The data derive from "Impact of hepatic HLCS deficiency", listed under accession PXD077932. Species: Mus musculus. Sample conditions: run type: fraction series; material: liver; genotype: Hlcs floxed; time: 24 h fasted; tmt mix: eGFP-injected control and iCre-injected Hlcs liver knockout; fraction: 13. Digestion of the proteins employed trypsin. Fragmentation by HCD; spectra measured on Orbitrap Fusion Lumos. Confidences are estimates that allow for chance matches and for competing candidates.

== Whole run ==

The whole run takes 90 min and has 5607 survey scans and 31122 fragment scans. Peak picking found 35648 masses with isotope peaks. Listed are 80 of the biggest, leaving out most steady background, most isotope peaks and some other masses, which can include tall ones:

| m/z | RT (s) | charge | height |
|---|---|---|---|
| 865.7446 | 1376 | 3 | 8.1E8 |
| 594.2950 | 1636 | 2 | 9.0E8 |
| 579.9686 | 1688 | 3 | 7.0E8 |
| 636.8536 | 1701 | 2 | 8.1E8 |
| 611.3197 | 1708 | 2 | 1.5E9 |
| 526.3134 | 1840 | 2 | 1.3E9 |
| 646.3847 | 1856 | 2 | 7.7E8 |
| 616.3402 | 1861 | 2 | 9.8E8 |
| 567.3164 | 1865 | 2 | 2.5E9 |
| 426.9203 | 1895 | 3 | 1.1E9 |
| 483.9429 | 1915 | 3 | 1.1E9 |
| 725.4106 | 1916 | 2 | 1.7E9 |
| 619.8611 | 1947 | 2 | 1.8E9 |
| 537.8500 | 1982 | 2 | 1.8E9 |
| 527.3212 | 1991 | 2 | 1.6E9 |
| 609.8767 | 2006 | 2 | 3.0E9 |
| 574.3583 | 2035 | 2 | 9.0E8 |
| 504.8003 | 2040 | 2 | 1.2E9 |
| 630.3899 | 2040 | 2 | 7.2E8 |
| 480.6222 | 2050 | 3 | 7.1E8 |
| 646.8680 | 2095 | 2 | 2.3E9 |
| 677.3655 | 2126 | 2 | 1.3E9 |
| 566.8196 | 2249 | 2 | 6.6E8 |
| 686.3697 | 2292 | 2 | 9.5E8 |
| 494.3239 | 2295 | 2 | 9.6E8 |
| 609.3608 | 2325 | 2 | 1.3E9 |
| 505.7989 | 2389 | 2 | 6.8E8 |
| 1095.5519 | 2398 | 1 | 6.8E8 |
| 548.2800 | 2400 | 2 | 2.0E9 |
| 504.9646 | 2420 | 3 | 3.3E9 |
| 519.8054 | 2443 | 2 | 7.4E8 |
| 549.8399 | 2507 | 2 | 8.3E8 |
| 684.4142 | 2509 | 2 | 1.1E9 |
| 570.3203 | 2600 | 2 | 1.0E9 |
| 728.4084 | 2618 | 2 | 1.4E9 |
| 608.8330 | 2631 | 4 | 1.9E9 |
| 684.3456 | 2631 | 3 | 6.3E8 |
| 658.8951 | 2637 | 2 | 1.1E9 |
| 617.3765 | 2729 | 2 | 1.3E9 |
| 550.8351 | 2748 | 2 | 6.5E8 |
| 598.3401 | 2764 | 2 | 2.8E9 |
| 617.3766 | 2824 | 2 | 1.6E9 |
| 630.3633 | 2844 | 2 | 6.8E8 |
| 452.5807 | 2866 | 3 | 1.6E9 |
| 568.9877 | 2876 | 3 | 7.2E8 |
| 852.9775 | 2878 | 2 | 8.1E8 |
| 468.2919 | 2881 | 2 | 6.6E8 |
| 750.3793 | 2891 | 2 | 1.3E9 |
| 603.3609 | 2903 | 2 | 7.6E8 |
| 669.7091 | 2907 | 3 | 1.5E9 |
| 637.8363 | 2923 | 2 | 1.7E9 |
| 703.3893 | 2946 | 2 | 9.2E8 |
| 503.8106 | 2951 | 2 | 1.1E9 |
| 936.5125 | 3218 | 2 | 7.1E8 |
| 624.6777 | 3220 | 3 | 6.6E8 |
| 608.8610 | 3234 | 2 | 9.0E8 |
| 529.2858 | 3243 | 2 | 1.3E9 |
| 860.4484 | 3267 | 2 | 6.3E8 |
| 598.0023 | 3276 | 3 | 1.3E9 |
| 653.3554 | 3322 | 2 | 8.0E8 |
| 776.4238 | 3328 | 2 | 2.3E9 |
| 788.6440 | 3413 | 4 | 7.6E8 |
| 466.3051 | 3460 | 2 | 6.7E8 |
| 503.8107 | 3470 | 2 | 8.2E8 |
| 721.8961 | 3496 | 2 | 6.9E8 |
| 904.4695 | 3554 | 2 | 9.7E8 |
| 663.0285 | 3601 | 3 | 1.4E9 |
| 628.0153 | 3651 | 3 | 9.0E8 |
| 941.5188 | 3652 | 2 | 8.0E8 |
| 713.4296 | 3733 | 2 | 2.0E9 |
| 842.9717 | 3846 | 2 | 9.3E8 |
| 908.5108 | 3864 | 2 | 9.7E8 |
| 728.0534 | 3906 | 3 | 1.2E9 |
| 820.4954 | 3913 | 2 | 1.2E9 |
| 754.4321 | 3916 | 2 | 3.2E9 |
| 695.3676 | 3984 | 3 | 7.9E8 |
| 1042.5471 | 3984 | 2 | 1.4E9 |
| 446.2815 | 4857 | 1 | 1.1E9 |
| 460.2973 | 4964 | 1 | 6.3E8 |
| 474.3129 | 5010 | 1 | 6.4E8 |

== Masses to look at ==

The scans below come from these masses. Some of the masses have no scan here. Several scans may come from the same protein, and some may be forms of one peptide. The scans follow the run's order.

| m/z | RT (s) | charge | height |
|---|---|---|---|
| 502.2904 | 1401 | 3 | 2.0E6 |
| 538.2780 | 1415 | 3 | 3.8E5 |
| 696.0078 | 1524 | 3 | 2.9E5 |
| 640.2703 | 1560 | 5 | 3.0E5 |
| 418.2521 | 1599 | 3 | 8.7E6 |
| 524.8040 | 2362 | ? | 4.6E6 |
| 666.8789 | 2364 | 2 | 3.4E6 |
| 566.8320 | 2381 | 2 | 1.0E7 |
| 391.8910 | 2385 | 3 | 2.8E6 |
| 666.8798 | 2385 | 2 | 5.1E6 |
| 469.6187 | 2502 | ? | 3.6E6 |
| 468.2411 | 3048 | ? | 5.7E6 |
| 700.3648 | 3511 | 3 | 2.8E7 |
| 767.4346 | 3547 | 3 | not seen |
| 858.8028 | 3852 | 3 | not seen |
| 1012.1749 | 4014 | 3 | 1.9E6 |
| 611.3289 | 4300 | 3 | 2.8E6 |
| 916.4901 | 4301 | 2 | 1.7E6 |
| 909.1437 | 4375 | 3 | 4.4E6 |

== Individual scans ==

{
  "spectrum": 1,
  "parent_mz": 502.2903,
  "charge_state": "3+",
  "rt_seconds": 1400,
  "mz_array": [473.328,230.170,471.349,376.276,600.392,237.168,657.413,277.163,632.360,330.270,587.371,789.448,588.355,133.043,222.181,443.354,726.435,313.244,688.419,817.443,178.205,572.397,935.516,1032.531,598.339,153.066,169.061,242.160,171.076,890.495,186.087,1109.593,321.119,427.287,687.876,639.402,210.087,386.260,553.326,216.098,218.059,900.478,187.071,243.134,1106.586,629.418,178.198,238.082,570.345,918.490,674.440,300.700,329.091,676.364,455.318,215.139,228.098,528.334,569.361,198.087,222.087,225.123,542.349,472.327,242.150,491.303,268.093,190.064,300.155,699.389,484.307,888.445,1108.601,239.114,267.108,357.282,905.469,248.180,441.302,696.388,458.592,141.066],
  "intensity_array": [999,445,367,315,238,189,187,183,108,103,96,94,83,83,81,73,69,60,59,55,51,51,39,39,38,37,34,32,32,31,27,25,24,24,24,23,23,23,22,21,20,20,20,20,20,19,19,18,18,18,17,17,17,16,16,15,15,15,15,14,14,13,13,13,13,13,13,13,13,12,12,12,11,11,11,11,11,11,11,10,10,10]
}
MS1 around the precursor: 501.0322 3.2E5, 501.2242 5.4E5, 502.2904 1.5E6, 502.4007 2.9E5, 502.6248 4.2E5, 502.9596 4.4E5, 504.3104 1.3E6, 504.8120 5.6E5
Peak labels: Imm-C(cam) 133.043 | int. EG-H2O 169.061 | int. EG 187.071 | int. GC(cam)-CO 190.064 | int. TN-H2O 198.087 | int. LE-CO 215.139 | int. TN 216.098 | int. GC(cam) 218.059 | int. LE-H2O 225.123 | intact tag 230.170 | y2++ 237.168 | int. LE 243.134 | int. LEG 300.155 | b3++ 300.700 | a1+ 330.270 | y1+ 376.276 | a2+ 443.354 | y2-H2O+ 455.318 | b2+ 471.349 | y2+ 473.328 | y3-H2O+ 569.361 | y3-NH3+ 570.345 | a3+ 572.397 | y3+ 587.371 | b3+ 600.392 | a4+ 629.418 | b4-H2O+ 639.402 | b4+ 657.413 | y4+ 688.419 | a5+ 789.448 | b5+ 817.443 | y6-NH3+ 888.445 | a6+ 890.495 | b6-H2O+ 900.478 | y6+ 905.469 | b6+ 918.490 | b7+ 1032.531
Proposed peptide: K(tmt)LEGC(cam)TNPK(tmt)
Probability correct: 90%
Source protein: Shootin-1 (Shtn1, Q8K2Q9)

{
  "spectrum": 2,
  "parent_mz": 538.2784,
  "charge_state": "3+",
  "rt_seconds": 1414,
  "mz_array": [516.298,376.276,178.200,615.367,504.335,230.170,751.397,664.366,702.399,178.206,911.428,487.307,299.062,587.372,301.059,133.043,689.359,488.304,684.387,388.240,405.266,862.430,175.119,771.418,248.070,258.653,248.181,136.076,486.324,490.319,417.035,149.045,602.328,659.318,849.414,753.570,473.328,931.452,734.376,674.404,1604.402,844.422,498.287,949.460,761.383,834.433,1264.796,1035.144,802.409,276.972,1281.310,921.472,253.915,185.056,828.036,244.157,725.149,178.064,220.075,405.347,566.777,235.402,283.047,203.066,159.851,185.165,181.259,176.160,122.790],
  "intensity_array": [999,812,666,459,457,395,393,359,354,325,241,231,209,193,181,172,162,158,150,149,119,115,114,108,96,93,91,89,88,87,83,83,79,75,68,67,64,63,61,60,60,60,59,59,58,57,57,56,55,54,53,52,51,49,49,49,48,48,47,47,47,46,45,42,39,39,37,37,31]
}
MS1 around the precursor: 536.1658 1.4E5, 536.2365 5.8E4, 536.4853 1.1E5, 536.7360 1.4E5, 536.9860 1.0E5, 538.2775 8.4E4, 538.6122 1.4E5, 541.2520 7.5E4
Peak labels: Imm-C(cam) 133.043 | int. SC(cam)-CO 220.075 | intact tag 230.170 | y2-NH3++ 244.157 | int. SC(cam) 248.070 | y1+ 376.276 | b2+ 388.240 | y2-H2O+ 486.324 | y2-NH3+ 487.307 | a3+ 488.304 | b3-H2O+ 498.287 | y2+ 504.335 | b3+ 516.298 | a4+ 587.372 | b4+ 615.367 | y3+ 664.366 | a5+ 674.404 | b5-H2O+ 684.387 | b5+ 702.399 | y4-NH3+ 734.376 | y4+ 751.397 | a6+ 834.433 | b6-H2O+ 844.422 | b6+ 862.430 | y5+ 911.428 | a7+ 921.472 | b7-H2O+ 931.452 | b7+ 949.460
Proposed peptide: (tmt)-GTQVSC(cam)SC(cam)QK(tmt)
Probability correct: 99%
Source protein: Stabilin-2 (Stab2, Q8R4U0)

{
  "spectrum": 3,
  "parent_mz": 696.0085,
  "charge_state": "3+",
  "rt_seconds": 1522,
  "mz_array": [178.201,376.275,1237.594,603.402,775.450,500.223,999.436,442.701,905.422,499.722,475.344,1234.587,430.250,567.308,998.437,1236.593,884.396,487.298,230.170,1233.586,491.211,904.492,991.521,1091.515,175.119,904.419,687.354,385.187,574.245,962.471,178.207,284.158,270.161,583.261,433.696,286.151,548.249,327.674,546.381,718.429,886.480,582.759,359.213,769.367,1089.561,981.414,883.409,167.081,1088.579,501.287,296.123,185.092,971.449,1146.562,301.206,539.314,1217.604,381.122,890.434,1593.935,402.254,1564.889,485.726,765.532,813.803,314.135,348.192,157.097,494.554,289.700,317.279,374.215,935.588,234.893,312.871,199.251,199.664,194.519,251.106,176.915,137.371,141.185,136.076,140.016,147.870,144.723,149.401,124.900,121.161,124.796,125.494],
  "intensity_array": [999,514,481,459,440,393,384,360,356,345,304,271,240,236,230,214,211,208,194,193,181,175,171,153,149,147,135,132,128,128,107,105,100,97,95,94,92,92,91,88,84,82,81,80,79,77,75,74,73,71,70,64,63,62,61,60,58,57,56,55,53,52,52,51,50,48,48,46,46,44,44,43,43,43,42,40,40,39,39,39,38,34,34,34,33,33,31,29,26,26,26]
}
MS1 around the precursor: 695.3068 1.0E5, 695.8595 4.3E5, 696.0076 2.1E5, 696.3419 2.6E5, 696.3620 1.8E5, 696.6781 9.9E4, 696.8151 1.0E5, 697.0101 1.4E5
Peak labels: int. PS-CO 157.097 | int. PS-H2O 167.081 | int. PS 185.092 | intact tag 230.170 | b3++ 284.158 | int. PSE-H2O 296.123 | int. PSE 314.135 | b4++ 327.674 | b1+ 359.213 | y1+ 376.275 | b5++ 385.187 | a2+ 402.254 | b2+ 430.250 | b6-H2O++ 433.696 | b6++ 442.701 | y2+ 475.344 | b7-NH3++ 491.211 | b7++ 499.722 | b7++ isotope 500.223 | a3+ 539.314 | y3+ 546.381 | b8++ 548.249 | b3+ 567.308 | b9-H2O++ 582.759 | b9-H2O++ isotope 583.261 | y4+ 603.402 | y5+ 718.429 | b5+ 769.367 | y6+ 775.450 | b6+ 884.396 | y7-H2O+ 886.480 | y7+ 904.492 | b7-NH3+ 981.414 | y8+ 991.521 | b7+ 998.437 | y9+ 1088.579
Proposed peptide: (tmt)-EAHSDDNPSEGDGAVK(tmt)
Probability correct: 99%
Source protein: Rho guanine nucleotide exchange factor 12 (Arhgef12, Q8R4H2)
Probably mixed in: (tmt)-AEASSNDIAGAR/2 at m/z 695.86, with y1+ 175.119 | y4+ 374.215 | y5+ 487.298 | b3+ 501.287 | y9+ 890.434 | b7+ 904.419

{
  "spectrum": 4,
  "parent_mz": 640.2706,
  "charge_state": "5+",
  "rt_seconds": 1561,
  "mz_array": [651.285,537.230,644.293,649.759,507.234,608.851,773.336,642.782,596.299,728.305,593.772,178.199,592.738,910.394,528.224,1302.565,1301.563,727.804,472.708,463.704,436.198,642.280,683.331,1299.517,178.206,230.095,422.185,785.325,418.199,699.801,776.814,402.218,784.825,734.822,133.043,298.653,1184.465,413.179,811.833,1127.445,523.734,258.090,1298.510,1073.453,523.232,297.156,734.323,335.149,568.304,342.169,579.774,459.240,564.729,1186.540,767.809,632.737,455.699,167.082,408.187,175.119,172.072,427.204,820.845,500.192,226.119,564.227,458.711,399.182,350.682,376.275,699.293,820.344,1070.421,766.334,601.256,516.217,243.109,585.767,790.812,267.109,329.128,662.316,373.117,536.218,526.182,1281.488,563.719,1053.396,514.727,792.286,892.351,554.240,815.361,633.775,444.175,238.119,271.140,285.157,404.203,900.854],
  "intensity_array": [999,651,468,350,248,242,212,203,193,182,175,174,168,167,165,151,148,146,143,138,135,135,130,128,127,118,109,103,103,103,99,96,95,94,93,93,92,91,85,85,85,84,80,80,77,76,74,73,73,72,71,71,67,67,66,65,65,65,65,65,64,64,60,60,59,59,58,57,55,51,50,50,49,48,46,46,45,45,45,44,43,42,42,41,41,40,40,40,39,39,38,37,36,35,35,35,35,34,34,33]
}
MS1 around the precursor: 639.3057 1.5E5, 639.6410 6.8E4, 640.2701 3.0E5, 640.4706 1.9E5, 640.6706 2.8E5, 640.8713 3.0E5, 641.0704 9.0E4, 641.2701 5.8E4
Peak labels: Imm-C(cam) 133.043 | int. NG 172.072 | y1+ 175.119 | int. PC(cam)-CO 230.095 | int. ANG 243.109 | int. PC(cam) 258.090 | int. HE 267.109 | int. NGV 271.140 | b4++ 298.653 | int. PC(cam)A 329.128 | y2+ 335.149 | b5++ 342.169 | int. DPC(cam) 373.117 | b2+ 402.218 | b6-H2O++ 413.179 | b6++ 422.185 | y3+ 436.198 | y7++ 455.699 | b3+ 459.240 | b7-H2O++ 463.704 | b7++ 472.708 | int. PC(cam)ANG 500.192 | y4+ 507.234 | b8-H2O++ 528.224 | b8++ 537.230 | y9++ 564.227 | y9++ isotope 564.729 | a4+ 568.304 | y10++ 592.738 | b9++ 593.772 | b4+ 596.299 | b10-H2O++ 642.280 | b10-H2O++ isotope 642.782 | y5+ 644.293 | y11++ 649.759 | b10++ 651.285 | b5+ 683.331 | y12++ 699.293 | y13++ 727.804 | y13++ isotope 728.305 | y6+ 773.336 | y14++ 784.825 | y14++ isotope 785.325 | y15-NH3++ 811.833 | y15++ 820.344 | y15++ isotope 820.845 | y7+ 910.394 | y8-NH3+ 1053.396 | y8+ 1070.421 | b8+ 1073.453 | y9+ 1127.445 | y10+ 1184.465 | b9+ 1186.540 | y11-NH3+ 1281.488 | y11+ 1298.510 | b10+ 1301.563 | b10+ isotope 1302.565
Proposed peptide: (tmt)-GDGHSC(cam)TEIDPC(cam)ANGVNGGC(cam)HEHATC(cam)R
Probability correct: 99%
Source protein: Stabilin-2 (Stab2, Q8R4U0)

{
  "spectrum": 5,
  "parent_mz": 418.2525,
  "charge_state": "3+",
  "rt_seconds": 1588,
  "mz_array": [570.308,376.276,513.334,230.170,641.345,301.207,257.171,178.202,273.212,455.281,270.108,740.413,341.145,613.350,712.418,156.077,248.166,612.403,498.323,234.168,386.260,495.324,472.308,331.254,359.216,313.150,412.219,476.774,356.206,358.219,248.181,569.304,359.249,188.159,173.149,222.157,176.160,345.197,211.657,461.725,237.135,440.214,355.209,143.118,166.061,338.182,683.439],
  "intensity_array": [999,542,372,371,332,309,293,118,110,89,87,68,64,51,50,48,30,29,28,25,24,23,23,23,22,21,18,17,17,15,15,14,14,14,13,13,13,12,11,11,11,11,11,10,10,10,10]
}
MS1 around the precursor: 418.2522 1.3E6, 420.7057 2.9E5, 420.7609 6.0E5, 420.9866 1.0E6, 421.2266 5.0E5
Peak labels: intact tag 230.170 | int. VH 237.135 | y2++ 257.171 | int. PGD 270.108 | a1+ 273.212 | b1+ 301.207 | int. PGDA 341.145 | y1-NH3+ 359.249 | y1+ 376.276 | int. PGDAV 440.214 | b3+ 455.281 | y7++ 476.774 | y2-H2O+ 495.324 | y2+ 513.334 | b4+ 570.308 | y3+ 612.403 | a5+ 613.350 | b5+ 641.345 | y4+ 683.439 | a6+ 712.418 | b6+ 740.413
Proposed peptide: (tmt)-APGDAVHK(tmt)
Probability correct: 99%
Source protein: Mothers against decapentaplegic homolog 4 (Smad4, P97471)

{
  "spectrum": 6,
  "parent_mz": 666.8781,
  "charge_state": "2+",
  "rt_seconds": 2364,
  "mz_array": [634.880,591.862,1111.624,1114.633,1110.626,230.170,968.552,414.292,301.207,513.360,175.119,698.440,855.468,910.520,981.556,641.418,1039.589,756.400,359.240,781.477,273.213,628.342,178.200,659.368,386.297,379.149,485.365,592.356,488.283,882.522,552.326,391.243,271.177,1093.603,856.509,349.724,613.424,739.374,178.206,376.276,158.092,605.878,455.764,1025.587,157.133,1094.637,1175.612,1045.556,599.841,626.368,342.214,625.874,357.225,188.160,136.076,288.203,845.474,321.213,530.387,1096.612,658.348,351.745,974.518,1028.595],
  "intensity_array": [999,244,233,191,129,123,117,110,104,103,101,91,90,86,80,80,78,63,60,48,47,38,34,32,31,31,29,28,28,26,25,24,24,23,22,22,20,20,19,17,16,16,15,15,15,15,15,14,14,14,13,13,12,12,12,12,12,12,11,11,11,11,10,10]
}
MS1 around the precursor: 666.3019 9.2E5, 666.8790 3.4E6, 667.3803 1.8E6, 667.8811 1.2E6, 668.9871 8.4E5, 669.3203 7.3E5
Peak labels: y1-NH3+ 158.092 | y1+ 175.119 | intact tag 230.170 | y2-NH3+ 271.177 | a1+ 273.213 | y2+ 288.203 | b1+ 301.207 | y3-NH3+ 342.214 | y3+ 359.240 | a2+ 386.297 | b2+ 414.292 | a3+ 485.365 | y4+ 488.283 | b3+ 513.360 | a4+ 613.424 | y6-CH4SO+ 628.342 | p-CH4SO++ 634.880 | b4+ 641.418 | b5+ 698.440 | y7-CH4SO+ 756.400 | b6-CH4SO+ 781.477 | b6+ 845.474 | y8-CH4SO+ 855.468 | b7-CH4SO+ 910.520 | y9-CH4SO+ 968.552 | b7+ 974.518 | b8-CH4SO+ 981.556 | b8+ 1045.556 | b9-CH4SO+ 1094.637
Proposed peptide: (tmt)-ALVQGM(ox)EAIR
Probability correct: 99%
Source protein: Indoleamine 2,3-dioxygenase 2 (Ido2, Q8R0V5)

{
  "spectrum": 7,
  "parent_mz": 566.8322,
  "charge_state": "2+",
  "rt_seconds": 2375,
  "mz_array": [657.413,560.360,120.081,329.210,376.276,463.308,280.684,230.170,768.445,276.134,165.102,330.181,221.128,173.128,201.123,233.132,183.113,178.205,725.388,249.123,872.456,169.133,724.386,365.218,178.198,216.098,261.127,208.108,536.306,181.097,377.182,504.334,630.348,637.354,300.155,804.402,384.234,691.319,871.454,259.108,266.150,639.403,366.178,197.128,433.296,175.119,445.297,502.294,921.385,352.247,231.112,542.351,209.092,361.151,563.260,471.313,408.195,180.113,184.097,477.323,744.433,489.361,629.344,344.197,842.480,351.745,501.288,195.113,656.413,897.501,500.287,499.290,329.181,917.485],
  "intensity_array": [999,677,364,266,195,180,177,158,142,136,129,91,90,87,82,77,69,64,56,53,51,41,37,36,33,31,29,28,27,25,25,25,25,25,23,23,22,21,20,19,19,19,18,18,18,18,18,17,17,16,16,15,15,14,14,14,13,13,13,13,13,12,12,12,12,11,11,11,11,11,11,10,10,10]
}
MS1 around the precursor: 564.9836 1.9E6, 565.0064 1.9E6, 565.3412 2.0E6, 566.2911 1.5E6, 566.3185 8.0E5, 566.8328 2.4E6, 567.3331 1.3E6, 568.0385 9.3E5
Peak labels: Imm-F 120.081 | a2+ 173.128 | b2-H2O+ 183.113 | int. PP 195.113 | b2+ 201.123 | int. TF-CO 221.128 | intact tag 230.170 | int. TF-H2O 231.112 | int. TF 249.123 | int. FQ 276.134 | y4++ 329.210 | b3-H2O+ 330.181 | y1+ 376.276 | int. TFQ 377.182 | y5-H2O++ 384.234 | y2-H2O+ 445.297 | y2+ 463.308 | y3-H2O+ 542.351 | y3+ 560.360 | y4-H2O+ 639.403 | y4+ 657.413 | y5-NH3+ 768.445
Proposed peptide: VTFQPPSK(tmt)
Probability correct: 99%
Source protein: Shootin-1 (Shtn1, Q8K2Q9)

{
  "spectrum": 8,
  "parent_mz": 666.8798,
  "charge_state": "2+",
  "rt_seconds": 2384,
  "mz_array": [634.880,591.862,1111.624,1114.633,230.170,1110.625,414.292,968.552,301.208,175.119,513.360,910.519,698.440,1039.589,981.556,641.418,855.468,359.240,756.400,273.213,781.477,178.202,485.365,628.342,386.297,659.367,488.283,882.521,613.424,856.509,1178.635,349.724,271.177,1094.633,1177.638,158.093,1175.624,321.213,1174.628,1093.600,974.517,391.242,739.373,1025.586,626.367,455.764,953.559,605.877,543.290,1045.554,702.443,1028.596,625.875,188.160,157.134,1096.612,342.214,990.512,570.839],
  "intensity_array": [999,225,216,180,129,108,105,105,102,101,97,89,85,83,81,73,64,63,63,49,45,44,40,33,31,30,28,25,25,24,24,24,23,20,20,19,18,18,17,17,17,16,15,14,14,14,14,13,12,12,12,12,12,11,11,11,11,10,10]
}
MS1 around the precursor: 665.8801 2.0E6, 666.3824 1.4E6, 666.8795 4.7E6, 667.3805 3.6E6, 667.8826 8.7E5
The same precursor as scan 6 and at about the same time. Recurring here: that scan's b3+, b4+, b5+, b7+, b8+, y1+, y3+ and y4+.
Peak labels: y1-NH3+ 158.093 | y1+ 175.119 | intact tag 230.170 | y2-NH3+ 271.177 | a1+ 273.213 | b1+ 301.208 | y3-NH3+ 342.214 | y3+ 359.240 | a2+ 386.297 | b2+ 414.292 | a3+ 485.365 | y4+ 488.283 | b3+ 513.360 | a4+ 613.424 | y6-CH4SO+ 628.342 | p-CH4SO++ 634.880 | b4+ 641.418 | b5+ 698.440 | y7-CH4SO+ 756.400 | b6-CH4SO+ 781.477 | y8-CH4SO+ 855.468 | b7-CH4SO+ 910.519 | y9-CH4SO+ 968.552 | b7+ 974.517 | b8-CH4SO+ 981.556 | b8+ 1045.554
Proposed peptide: (tmt)-ALVQGM(ox)EAIR
Probability correct: 99%
Source protein: Indoleamine 2,3-dioxygenase 2 (Ido2, Q8R0V5)

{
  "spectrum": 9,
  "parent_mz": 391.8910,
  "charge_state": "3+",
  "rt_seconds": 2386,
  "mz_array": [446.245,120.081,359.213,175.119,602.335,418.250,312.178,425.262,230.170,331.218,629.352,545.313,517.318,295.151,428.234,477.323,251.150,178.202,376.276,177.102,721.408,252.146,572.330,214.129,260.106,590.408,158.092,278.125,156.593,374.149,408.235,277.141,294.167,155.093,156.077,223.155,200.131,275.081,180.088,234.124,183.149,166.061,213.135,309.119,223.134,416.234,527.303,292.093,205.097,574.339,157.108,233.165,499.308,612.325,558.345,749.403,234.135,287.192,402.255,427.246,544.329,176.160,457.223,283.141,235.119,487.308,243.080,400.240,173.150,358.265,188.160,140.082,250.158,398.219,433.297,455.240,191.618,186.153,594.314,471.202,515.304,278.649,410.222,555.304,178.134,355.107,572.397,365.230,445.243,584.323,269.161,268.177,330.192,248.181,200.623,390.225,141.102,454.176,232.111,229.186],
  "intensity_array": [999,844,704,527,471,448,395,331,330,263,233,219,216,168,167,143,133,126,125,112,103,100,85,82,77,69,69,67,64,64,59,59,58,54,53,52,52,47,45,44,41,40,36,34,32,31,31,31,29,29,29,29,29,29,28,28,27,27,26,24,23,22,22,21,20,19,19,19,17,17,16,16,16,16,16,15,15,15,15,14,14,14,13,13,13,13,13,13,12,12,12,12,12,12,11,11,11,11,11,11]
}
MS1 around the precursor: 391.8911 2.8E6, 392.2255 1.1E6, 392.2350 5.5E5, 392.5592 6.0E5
Peak labels: Imm-F 120.081 | y2++ 156.593 | y1-H2O+ 157.108 | y1-NH3+ 158.092 | y1+ 175.119 | int. GF-CO 177.102 | int. GF 205.097 | y3++ 213.135 | int. LH-CO 223.155 | intact tag 230.170 | int. LH 251.150 | y2-H2O+ 294.167 | y2-NH3+ 295.151 | y2+ 312.178 | a1+ 331.218 | b1+ 359.213 | int. FLH 398.219 | a2+ 418.250 | y3+ 425.262 | b2-H2O+ 428.234 | b2+ 446.245 | int. GFLH 455.240 | a3+ 517.318 | b3-H2O+ 527.303 | b3+ 545.313 | y4-NH3+ 555.304 | y4+ 572.330 | a4+ 574.339 | b4-H2O+ 584.323 | b4+ 602.335 | y5-NH3+ 612.325 | y5+ 629.352 | a5+ 721.408 | b5+ 749.403
Proposed peptide: (tmt)-ESVGFLHR
Probability correct: 99%
Source protein: Indoleamine 2,3-dioxygenase 2 (Ido2, Q8R0V5)

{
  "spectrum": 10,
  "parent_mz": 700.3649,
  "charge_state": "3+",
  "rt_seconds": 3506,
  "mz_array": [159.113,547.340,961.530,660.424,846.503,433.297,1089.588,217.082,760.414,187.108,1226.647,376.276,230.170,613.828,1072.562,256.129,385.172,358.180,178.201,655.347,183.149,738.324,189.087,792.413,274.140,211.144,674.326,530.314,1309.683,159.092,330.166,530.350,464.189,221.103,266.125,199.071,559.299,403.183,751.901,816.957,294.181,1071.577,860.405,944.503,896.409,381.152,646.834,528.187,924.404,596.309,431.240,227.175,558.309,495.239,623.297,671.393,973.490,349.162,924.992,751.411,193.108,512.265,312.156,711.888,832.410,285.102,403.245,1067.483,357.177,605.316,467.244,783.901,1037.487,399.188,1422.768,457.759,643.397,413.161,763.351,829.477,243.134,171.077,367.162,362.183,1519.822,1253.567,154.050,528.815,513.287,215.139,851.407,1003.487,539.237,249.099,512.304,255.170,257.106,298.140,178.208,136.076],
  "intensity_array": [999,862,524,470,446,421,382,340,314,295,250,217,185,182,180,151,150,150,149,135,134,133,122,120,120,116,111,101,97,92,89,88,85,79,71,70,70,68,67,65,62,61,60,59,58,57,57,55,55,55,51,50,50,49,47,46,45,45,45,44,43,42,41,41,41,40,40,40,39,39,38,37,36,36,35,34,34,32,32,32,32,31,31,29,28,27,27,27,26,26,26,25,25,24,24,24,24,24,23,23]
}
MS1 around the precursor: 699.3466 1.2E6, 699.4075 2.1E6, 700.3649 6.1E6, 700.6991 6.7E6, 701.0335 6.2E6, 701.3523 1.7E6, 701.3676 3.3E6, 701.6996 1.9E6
Peak labels: Imm-W 159.092 | a2+ 159.113 | int. LP-CO 183.149 | b2+ 187.108 | int. SE-CO 189.087 | int. SE-H2O 199.071 | int. LP 211.144 | int. EL-CO 215.139 | int. SE 217.082 | intact tag 230.170 | int. EL 243.134 | b3-H2O+ 256.129 | int. M(ox)H-CO 257.106 | int. HQ 266.125 | b3+ 274.140 | int. M(ox)H 285.102 | int. SEL-H2O 312.156 | int. SEL 330.166 | int. PIM(ox) 358.180 | y1+ 376.276 | int. HQD 381.152 | b4-H2O+ 385.172 | b4+ 403.183 | int. M(ox)HQ 413.161 | y2+ 433.297 | int. PIM(ox)H 495.239 | int. M(ox)HQD 528.187 | y3-NH3+ 530.314 | y3+ 547.340 | y8-NH3++ 605.316 | y8++ 613.828 | int. PIM(ox)HQ 623.297 | y4-NH3+ 643.397 | y4+ 660.424 | int. PIM(ox)HQD 738.324 | y11-CH4SO++ 760.414 | y11-NH3++ 783.901 | y11++ 792.413 | y5-NH3+ 829.477 | y5+ 846.503 | y6-NH3+ 944.503 | y6+ 961.530 | y7-H2O+ 1071.577 | y7-NH3+ 1072.562 | y7+ 1089.588 | y8+ 1226.647 | y9-CH4SO+ 1309.683 | y10-CH4SO+ 1422.768 | y11-CH4SO+ 1519.822
Proposed peptide: SVSELPIM(ox)HQDWLNGK(tmt)
Probability correct: 90%
Other candidates: SVSELP(ox)IMHQDWLNGK(tmt) (10%)
Too few site-determining ions to place the modification firmly.
Source protein: Ig gamma-1 chain C region, membrane-bound form (Ighg1, P01869)

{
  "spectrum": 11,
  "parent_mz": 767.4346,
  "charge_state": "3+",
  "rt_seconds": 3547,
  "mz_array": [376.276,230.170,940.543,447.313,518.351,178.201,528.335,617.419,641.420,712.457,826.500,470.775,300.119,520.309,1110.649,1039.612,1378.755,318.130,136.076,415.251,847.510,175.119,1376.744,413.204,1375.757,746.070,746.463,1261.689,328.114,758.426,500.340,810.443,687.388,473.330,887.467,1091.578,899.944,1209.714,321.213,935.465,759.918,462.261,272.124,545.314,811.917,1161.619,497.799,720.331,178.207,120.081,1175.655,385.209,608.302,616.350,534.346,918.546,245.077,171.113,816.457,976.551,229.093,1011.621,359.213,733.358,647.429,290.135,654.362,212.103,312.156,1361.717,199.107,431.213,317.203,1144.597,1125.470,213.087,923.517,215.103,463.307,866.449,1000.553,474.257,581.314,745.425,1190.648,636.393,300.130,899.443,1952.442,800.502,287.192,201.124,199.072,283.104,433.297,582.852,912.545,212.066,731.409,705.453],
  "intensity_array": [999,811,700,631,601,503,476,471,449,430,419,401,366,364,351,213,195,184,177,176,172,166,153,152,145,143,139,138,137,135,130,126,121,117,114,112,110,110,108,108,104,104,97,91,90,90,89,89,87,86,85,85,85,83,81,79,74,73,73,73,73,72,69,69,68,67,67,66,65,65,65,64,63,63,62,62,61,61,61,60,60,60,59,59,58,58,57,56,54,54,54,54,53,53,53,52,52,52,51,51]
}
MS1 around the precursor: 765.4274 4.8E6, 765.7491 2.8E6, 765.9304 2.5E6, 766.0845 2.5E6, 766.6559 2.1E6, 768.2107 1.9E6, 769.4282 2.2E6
Peak labels: int. VA 171.113 | int. VD 215.103 | int. NN 229.093 | intact tag 230.170 | int. DE 245.077 | b1+ 287.192 | int. ANN 300.130 | y1+ 376.276 | int. VAVD 385.209 | b2+ 415.251 | y2+ 447.313 | a3+ 500.340 | y3+ 518.351 | b3+ 528.335 | y4+ 617.419 | b4+ 641.420 | b5+ 712.457 | y5+ 746.463 | b6+ 826.500 | y6+ 847.510 | a7+ 912.545 | b7-NH3+ 923.517 | b7+ 940.543 | y7+ 976.551 | a8+ 1011.621 | b8+ 1039.612 | y8+ 1091.578 | b9+ 1110.649 | y9+ 1190.648 | b10+ 1209.714 | y10+ 1261.689
Proposed peptide: (tmt)-GQILANNVAVDETEVAAK(tmt)
Probability correct: 99%
Source protein: Stabilin-2 (Stab2, Q8R4U0)

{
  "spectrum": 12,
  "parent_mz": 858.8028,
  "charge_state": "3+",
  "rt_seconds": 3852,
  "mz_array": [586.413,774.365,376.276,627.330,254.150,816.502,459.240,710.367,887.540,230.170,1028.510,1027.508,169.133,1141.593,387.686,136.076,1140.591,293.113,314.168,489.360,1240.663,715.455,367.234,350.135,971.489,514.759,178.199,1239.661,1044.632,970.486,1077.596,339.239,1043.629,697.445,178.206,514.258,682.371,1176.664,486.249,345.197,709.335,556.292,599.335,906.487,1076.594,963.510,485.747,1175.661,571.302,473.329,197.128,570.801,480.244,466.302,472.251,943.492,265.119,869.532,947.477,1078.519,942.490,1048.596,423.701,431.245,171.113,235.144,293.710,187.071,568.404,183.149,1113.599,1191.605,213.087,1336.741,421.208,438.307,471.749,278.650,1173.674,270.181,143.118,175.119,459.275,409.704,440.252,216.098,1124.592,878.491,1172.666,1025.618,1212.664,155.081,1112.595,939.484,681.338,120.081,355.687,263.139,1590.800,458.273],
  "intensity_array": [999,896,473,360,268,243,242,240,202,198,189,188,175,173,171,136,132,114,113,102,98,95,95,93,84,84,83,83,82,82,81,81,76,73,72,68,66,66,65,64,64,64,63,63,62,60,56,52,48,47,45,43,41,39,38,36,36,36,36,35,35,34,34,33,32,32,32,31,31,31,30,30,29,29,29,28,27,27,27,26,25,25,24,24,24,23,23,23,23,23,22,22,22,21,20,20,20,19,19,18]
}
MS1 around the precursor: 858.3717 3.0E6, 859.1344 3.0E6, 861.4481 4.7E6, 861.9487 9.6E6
Peak labels: Imm-Y 136.076 | int. GL-CO 143.118 | int. PV-CO 169.133 | int. GL 171.113 | int. EG 187.071 | int. PV 197.128 | intact tag 230.170 | int. VY-CO 235.144 | int. PVG 254.150 | int. VY 263.139 | int. YE-CO 265.119 | int. VGL 270.181 | int. YE 293.113 | y3++ 293.710 | b1+ 345.197 | int. YEG 350.135 | int. PVGL 367.234 | y1+ 376.276 | a2+ 431.245 | b2+ 459.240 | int. PVGLV 466.302 | y2+ 489.360 | b3+ 556.292 | y3-H2O+ 568.404 | y3+ 586.413 | a4+ 599.335 | b4+ 627.330 | y4-H2O+ 697.445 | b5-CH4SO+ 710.367 | y4+ 715.455 | b5+ 774.365 | y5+ 816.502 | y6-H2O+ 869.532 | y6+ 887.540 | b7-CH4SO+ 906.487 | a7+ 942.490 | a7+ isotope 943.492 | b8-CH4SO+ 963.510 | b7+ 970.486 | b7+ isotope 971.489 | y8-H2O+ 1025.618 | b8+ 1027.508 | b8+ isotope 1028.510 | y8+ 1043.629 | y8+ isotope 1044.632 | b9-CH4SO+ 1076.594 | b9-CH4SO+ isotope 1077.596 | a9+ 1112.595 | a9+ isotope 1113.599 | b9+ 1140.591 | b9+ isotope 1141.593 | y9+ 1172.666 | y9+ isotope 1173.674 | b10-CH4SO+ 1175.661 | b10-CH4SO+ isotope 1176.664 | b10+ 1239.661 | b10+ isotope 1240.663
Proposed peptide: (tmt)-DNPAM(ox)PVGLVYEGVATEPLK(tmt)
Probability correct: 99%
Source protein: Indoleamine 2,3-dioxygenase 2 (Ido2, Q8R0V5)

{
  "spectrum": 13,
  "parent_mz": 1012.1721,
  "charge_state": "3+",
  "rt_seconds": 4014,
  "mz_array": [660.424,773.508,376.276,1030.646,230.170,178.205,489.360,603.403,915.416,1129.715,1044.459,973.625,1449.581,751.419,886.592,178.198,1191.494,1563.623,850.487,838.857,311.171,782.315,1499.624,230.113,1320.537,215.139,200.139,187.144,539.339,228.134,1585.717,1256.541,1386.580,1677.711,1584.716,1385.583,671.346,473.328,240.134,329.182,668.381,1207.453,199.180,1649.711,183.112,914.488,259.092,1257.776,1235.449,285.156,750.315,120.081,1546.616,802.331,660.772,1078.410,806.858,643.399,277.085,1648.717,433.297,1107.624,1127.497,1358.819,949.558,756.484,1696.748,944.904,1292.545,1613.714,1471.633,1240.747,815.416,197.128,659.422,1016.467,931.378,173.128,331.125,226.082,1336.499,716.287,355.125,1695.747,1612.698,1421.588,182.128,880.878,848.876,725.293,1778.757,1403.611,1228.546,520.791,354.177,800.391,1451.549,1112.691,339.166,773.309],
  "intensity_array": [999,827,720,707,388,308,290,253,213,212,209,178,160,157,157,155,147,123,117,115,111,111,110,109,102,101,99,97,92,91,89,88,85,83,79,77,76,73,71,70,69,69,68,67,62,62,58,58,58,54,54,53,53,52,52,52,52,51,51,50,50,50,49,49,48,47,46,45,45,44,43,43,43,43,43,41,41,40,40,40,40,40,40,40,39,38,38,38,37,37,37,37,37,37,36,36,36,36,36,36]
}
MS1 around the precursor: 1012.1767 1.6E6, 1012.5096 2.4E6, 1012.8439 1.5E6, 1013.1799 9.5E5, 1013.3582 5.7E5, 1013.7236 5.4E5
Peak labels: a2+ 187.144 | b2-H2O+ 197.128 | int. NL-CO 200.139 | b2+ 215.139 | int. NL 228.134 | int. TQ 230.113 | intact tag 230.170 | int. EE 259.092 | int. EM(ox) 277.085 | int. QVG 285.156 | b3-H2O+ 311.171 | b3+ 329.182 | int. TND 331.125 | y1+ 376.276 | y2+ 489.360 | y3+ 603.403 | y4-NH3+ 643.399 | y4+ 660.424 | b11++ 660.772 | b6+ 671.346 | b12-H2O++ 716.287 | b12++ 725.293 | y5-NH3+ 756.484 | b13-H2O++ 773.309 | y5+ 773.508 | b13++ 782.315 | b7+ 800.391 | b14++ 838.857 | y6+ 886.592 | b8+ 915.416 | b16-NH3++ 944.904 | y7+ 973.625 | a9+ 1016.467 | y8+ 1030.646 | b9+ 1044.459 | y9-NH3+ 1112.691 | b10-CH4SO+ 1127.497 | y9+ 1129.715 | b10+ 1191.494 | y10-NH3+ 1240.747 | b11-CH4SO+ 1256.541 | y10+ 1257.776 | a11+ 1292.545 | b11+ 1320.537 | y11+ 1358.819 | b12-CH4SO+ 1385.583 | b12-CH4SO+ isotope 1386.580 | a12+ 1421.588 | b12+ 1449.581 | b13-CH4SO+ 1499.624 | b13+ 1563.623 | b14-CH4SO+ 1612.698 | b14-CH4SO+ isotope 1613.714
Proposed peptide: ITNDAREDEM(ox)EENLTQVGSILGNLK(tmt)
Probability correct: 90%
Source protein: Synaptosomal-associated protein 23 (Snap23, O09044)

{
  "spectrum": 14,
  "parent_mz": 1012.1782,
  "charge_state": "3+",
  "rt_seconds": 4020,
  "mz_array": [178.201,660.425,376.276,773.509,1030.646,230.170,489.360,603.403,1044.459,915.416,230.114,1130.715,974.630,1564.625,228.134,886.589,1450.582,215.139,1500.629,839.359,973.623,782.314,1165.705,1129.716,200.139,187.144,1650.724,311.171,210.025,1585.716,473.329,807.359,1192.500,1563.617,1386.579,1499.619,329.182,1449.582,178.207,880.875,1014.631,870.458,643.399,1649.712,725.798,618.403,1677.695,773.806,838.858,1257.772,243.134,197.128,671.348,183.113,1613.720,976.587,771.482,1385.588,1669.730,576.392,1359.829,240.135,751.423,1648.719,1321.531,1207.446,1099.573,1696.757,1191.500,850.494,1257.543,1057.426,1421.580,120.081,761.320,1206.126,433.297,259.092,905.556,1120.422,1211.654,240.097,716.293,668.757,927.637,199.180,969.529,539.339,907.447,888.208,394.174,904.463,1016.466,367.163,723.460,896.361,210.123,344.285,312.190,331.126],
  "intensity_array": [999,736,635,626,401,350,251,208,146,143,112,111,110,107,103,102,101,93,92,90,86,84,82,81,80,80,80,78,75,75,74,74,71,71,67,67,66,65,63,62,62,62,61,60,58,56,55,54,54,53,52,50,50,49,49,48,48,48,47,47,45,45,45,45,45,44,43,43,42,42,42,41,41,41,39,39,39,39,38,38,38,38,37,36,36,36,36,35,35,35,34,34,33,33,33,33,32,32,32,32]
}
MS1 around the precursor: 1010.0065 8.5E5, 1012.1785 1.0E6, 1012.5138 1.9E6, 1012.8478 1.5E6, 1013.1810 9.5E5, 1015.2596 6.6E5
The same precursor as scan 13 and at about the same time. The peaks in common include that scan's y3+, y4+, y5+, y6+, y7+, y8+, y9+ and y10+.
Peak labels: a2+ 187.144 | b2-H2O+ 197.128 | int. NL-CO 200.139 | b2+ 215.139 | int. NL 228.134 | int. TQ 230.114 | intact tag 230.170 | int. EE 259.092 | b3-H2O+ 311.171 | b3+ 329.182 | int. TND 331.126 | y1+ 376.276 | y2+ 489.360 | y3+ 603.403 | y4-NH3+ 643.399 | y4+ 660.425 | b6+ 671.348 | b12-H2O++ 716.293 | y5+ 773.509 | b13-NH3++ 773.806 | b13++ 782.314 | b14++ 838.858 | b14++ isotope 839.359 | b15-NH3++ 880.875 | y6+ 886.589 | b8+ 915.416 | y7+ 973.623 | a9+ 1016.466 | y8+ 1030.646 | b9+ 1044.459 | y9+ 1129.716 | y9+ isotope 1130.715 | b10+ 1191.500 | y10+ 1257.772 | b12-CH4SO+ 1385.588 | b12-CH4SO+ isotope 1386.579 | a12+ 1421.580 | b12+ 1449.582 | b12+ isotope 1450.582 | b13-CH4SO+ 1499.619 | b13-CH4SO+ isotope 1500.629 | b13+ 1563.617 | b13+ isotope 1564.625
Proposed peptide: ITNDAREDEM(ox)EENLTQVGSILGNLK(tmt)
Probability correct: 99%
Source protein: Synaptosomal-associated protein 23 (Snap23, O09044)

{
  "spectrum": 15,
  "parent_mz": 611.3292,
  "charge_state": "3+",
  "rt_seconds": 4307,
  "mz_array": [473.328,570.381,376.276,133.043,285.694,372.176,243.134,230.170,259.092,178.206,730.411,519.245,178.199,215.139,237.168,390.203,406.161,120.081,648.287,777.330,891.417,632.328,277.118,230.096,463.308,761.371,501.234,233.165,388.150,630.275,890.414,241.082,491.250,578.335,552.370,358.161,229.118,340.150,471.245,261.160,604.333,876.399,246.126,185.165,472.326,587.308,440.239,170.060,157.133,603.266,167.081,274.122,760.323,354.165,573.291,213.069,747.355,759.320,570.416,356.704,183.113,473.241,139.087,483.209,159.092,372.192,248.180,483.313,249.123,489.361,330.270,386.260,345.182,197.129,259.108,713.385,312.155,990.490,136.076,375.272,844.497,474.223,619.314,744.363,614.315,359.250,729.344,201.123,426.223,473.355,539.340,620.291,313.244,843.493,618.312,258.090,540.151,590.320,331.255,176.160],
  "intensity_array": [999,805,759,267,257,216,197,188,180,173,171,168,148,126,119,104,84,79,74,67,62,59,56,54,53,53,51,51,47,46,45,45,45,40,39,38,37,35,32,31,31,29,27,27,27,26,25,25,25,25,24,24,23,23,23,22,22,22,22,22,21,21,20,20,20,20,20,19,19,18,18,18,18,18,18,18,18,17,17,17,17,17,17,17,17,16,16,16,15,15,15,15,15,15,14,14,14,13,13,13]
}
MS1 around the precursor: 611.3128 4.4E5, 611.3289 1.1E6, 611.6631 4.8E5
Peak labels: Imm-F 120.081 | Imm-C(cam) 133.043 | int. EV-CO 201.123 | a2+ 215.139 | int. EV 229.118 | int. C(cam)P-CO 230.096 | intact tag 230.170 | int. FL-CO 233.165 | y2++ 237.168 | int. EE-H2O 241.082 | b2+ 243.134 | int. LC(cam)-CO 246.126 | int. EF-CO 249.123 | int. C(cam)P 258.090 | int. EE 259.092 | int. EF-H2O 259.108 | int. FL 261.160 | int. LC(cam) 274.122 | int. EF 277.118 | y3++ 285.694 | int. EEV-H2O 340.150 | b3-H2O+ 354.165 | int. EEV 358.161 | y1-NH3+ 359.250 | b3+ 372.176 | int. EFL-H2O 372.192 | y1+ 376.276 | int. EEF-H2O 388.150 | int. EFL 390.203 | int. EEF 406.161 | int. LEEV 471.245 | y2+ 473.328 | a4+ 491.250 | b4-H2O+ 501.234 | b4+ 519.245 | y3-H2O+ 552.370 | y3+ 570.381 | a5+ 604.333 | b5-H2O+ 614.315 | b5+ 632.328 | y4-NH3+ 713.385 | y4+ 730.411 | b6+ 761.371 | y5+ 843.493 | b7+ 890.414
Proposed peptide: IEEFLEEVLC(cam)PPK(tmt)
Probability correct: 99%
Source protein: Chloride intracellular channel protein 4 (Clic4, Q9QYB1)

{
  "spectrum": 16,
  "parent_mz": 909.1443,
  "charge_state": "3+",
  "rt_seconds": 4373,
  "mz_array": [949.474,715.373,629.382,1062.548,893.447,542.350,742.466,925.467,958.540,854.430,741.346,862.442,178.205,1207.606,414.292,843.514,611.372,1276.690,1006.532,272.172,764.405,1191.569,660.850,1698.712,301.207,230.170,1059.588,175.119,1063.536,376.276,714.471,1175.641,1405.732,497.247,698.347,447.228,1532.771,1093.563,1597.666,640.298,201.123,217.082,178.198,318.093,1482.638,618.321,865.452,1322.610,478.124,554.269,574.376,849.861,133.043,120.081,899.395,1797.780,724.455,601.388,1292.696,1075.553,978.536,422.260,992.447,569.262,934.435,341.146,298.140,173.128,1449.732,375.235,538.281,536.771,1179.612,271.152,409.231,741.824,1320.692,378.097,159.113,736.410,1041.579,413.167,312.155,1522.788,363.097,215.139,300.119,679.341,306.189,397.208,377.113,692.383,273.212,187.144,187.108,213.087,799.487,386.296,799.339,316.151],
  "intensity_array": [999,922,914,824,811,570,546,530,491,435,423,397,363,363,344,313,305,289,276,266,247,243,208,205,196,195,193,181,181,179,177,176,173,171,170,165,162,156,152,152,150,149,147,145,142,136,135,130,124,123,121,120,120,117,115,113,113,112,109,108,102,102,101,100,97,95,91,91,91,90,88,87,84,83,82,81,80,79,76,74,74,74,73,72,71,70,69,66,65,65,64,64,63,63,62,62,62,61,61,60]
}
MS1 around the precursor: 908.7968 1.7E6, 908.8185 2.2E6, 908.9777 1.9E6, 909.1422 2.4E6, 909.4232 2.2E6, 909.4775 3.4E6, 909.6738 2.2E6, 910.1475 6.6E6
Peak labels: Imm-F 120.081 | y1+ 175.119 | b2+ 271.152 | int. NPE 341.146 | y3+ 375.235 | int. EGPL 397.208 | b8++ 447.228 | b4+ 497.247 | b10-H2O++ 538.281 | b5+ 554.269 | y6+ 618.321 | b12++ 660.850 | y7-NH3+ 698.347 | y7+ 715.373 | a7+ 736.410 | b7+ 764.405 | y8+ 862.442 | a8+ 865.452 | b8+ 893.447 | y9+ 949.474 | a9+ 978.536 | b9+ 1006.532 | b10-H2O+ 1075.553 | b10+ 1093.563 | y11+ 1175.641 | y22++ 1179.612 | b11+ 1207.606 | y12+ 1276.690 | a12+ 1292.696 | b12+ 1320.692 | y13+ 1405.732 | b13+ 1449.732 | b14-H2O+ 1532.771
Proposed peptide: RNPEGPLEISNLETIISFPGGESLR
Probability correct: 99%
Source protein: Indoleamine 2,3-dioxygenase 2 (Ido2, Q8R0V5)

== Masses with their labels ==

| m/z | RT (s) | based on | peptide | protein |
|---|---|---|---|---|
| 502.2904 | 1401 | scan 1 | K(tmt)LEGC(cam)TNPK(tmt) | Shtn1 |
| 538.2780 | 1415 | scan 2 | (tmt)-GTQVSC(cam)SC(cam)QK(tmt) | Stab2 |
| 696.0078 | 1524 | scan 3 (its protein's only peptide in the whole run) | (tmt)-EAHSDDNPSEGDGAVK(tmt) | Arhgef12 (rests on one peptide) |
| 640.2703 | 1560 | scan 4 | (tmt)-GDGHSC(cam)TEIDPC(cam)ANGVNGGC(cam)HEHATC(cam)R | Stab2 |
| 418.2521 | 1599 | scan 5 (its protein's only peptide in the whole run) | (tmt)-APGDAVHK(tmt) | Smad4 (rests on one peptide) |
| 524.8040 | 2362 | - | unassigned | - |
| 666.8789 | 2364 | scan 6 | (tmt)-ALVQGM(ox)EAIR | Ido2 |
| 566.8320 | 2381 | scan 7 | VTFQPPSK(tmt) | Shtn1 |
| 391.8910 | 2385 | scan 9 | (tmt)-ESVGFLHR | Ido2 |
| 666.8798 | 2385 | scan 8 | (tmt)-ALVQGM(ox)EAIR | Ido2 |
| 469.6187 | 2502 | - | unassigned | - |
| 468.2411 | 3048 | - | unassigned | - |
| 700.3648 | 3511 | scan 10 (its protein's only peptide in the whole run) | SVSELPIM(ox)HQDWLNGK(tmt) (site uncertain) | Ighg1 (rests on one peptide) |
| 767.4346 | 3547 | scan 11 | (tmt)-GQILANNVAVDETEVAAK(tmt) | Stab2 |
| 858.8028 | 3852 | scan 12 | (tmt)-DNPAM(ox)PVGLVYEGVATEPLK(tmt) | Ido2 |
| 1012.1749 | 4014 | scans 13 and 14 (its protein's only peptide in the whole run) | ITNDAREDEM(ox)EENLTQVGSILGNLK(tmt) | Snap23 (rests on one peptide) |
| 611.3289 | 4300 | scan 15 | IEEFLEEVLC(cam)PPK(tmt) | Clic4 |
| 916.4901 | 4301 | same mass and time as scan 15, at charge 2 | IEEFLEEVLC(cam)PPK(tmt) | Clic4 |
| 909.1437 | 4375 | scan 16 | RNPEGPLEISNLETIISFPGGESLR | Ido2 |

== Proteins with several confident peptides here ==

- Scans 1 and 7: 2 peptides of Shootin-1 (Shtn1, Q8K2Q9). These scans cover residues 546-562 of its 631 residues.
- Scans 2, 4 and 11: 3 peptides of Stabilin-2 (Stab2, Q8R4U0). These scans cover residues 631-648, 2111-2120 and 2124-2150 of its 2559 residues.
- Scans 6, 8, 9, 12 and 16: 4 peptides of Indoleamine 2,3-dioxygenase 2 (Ido2, Q8R0V5). These scans cover residues 141-165, 184-193, 243-262 and 288-295 of its 405 residues.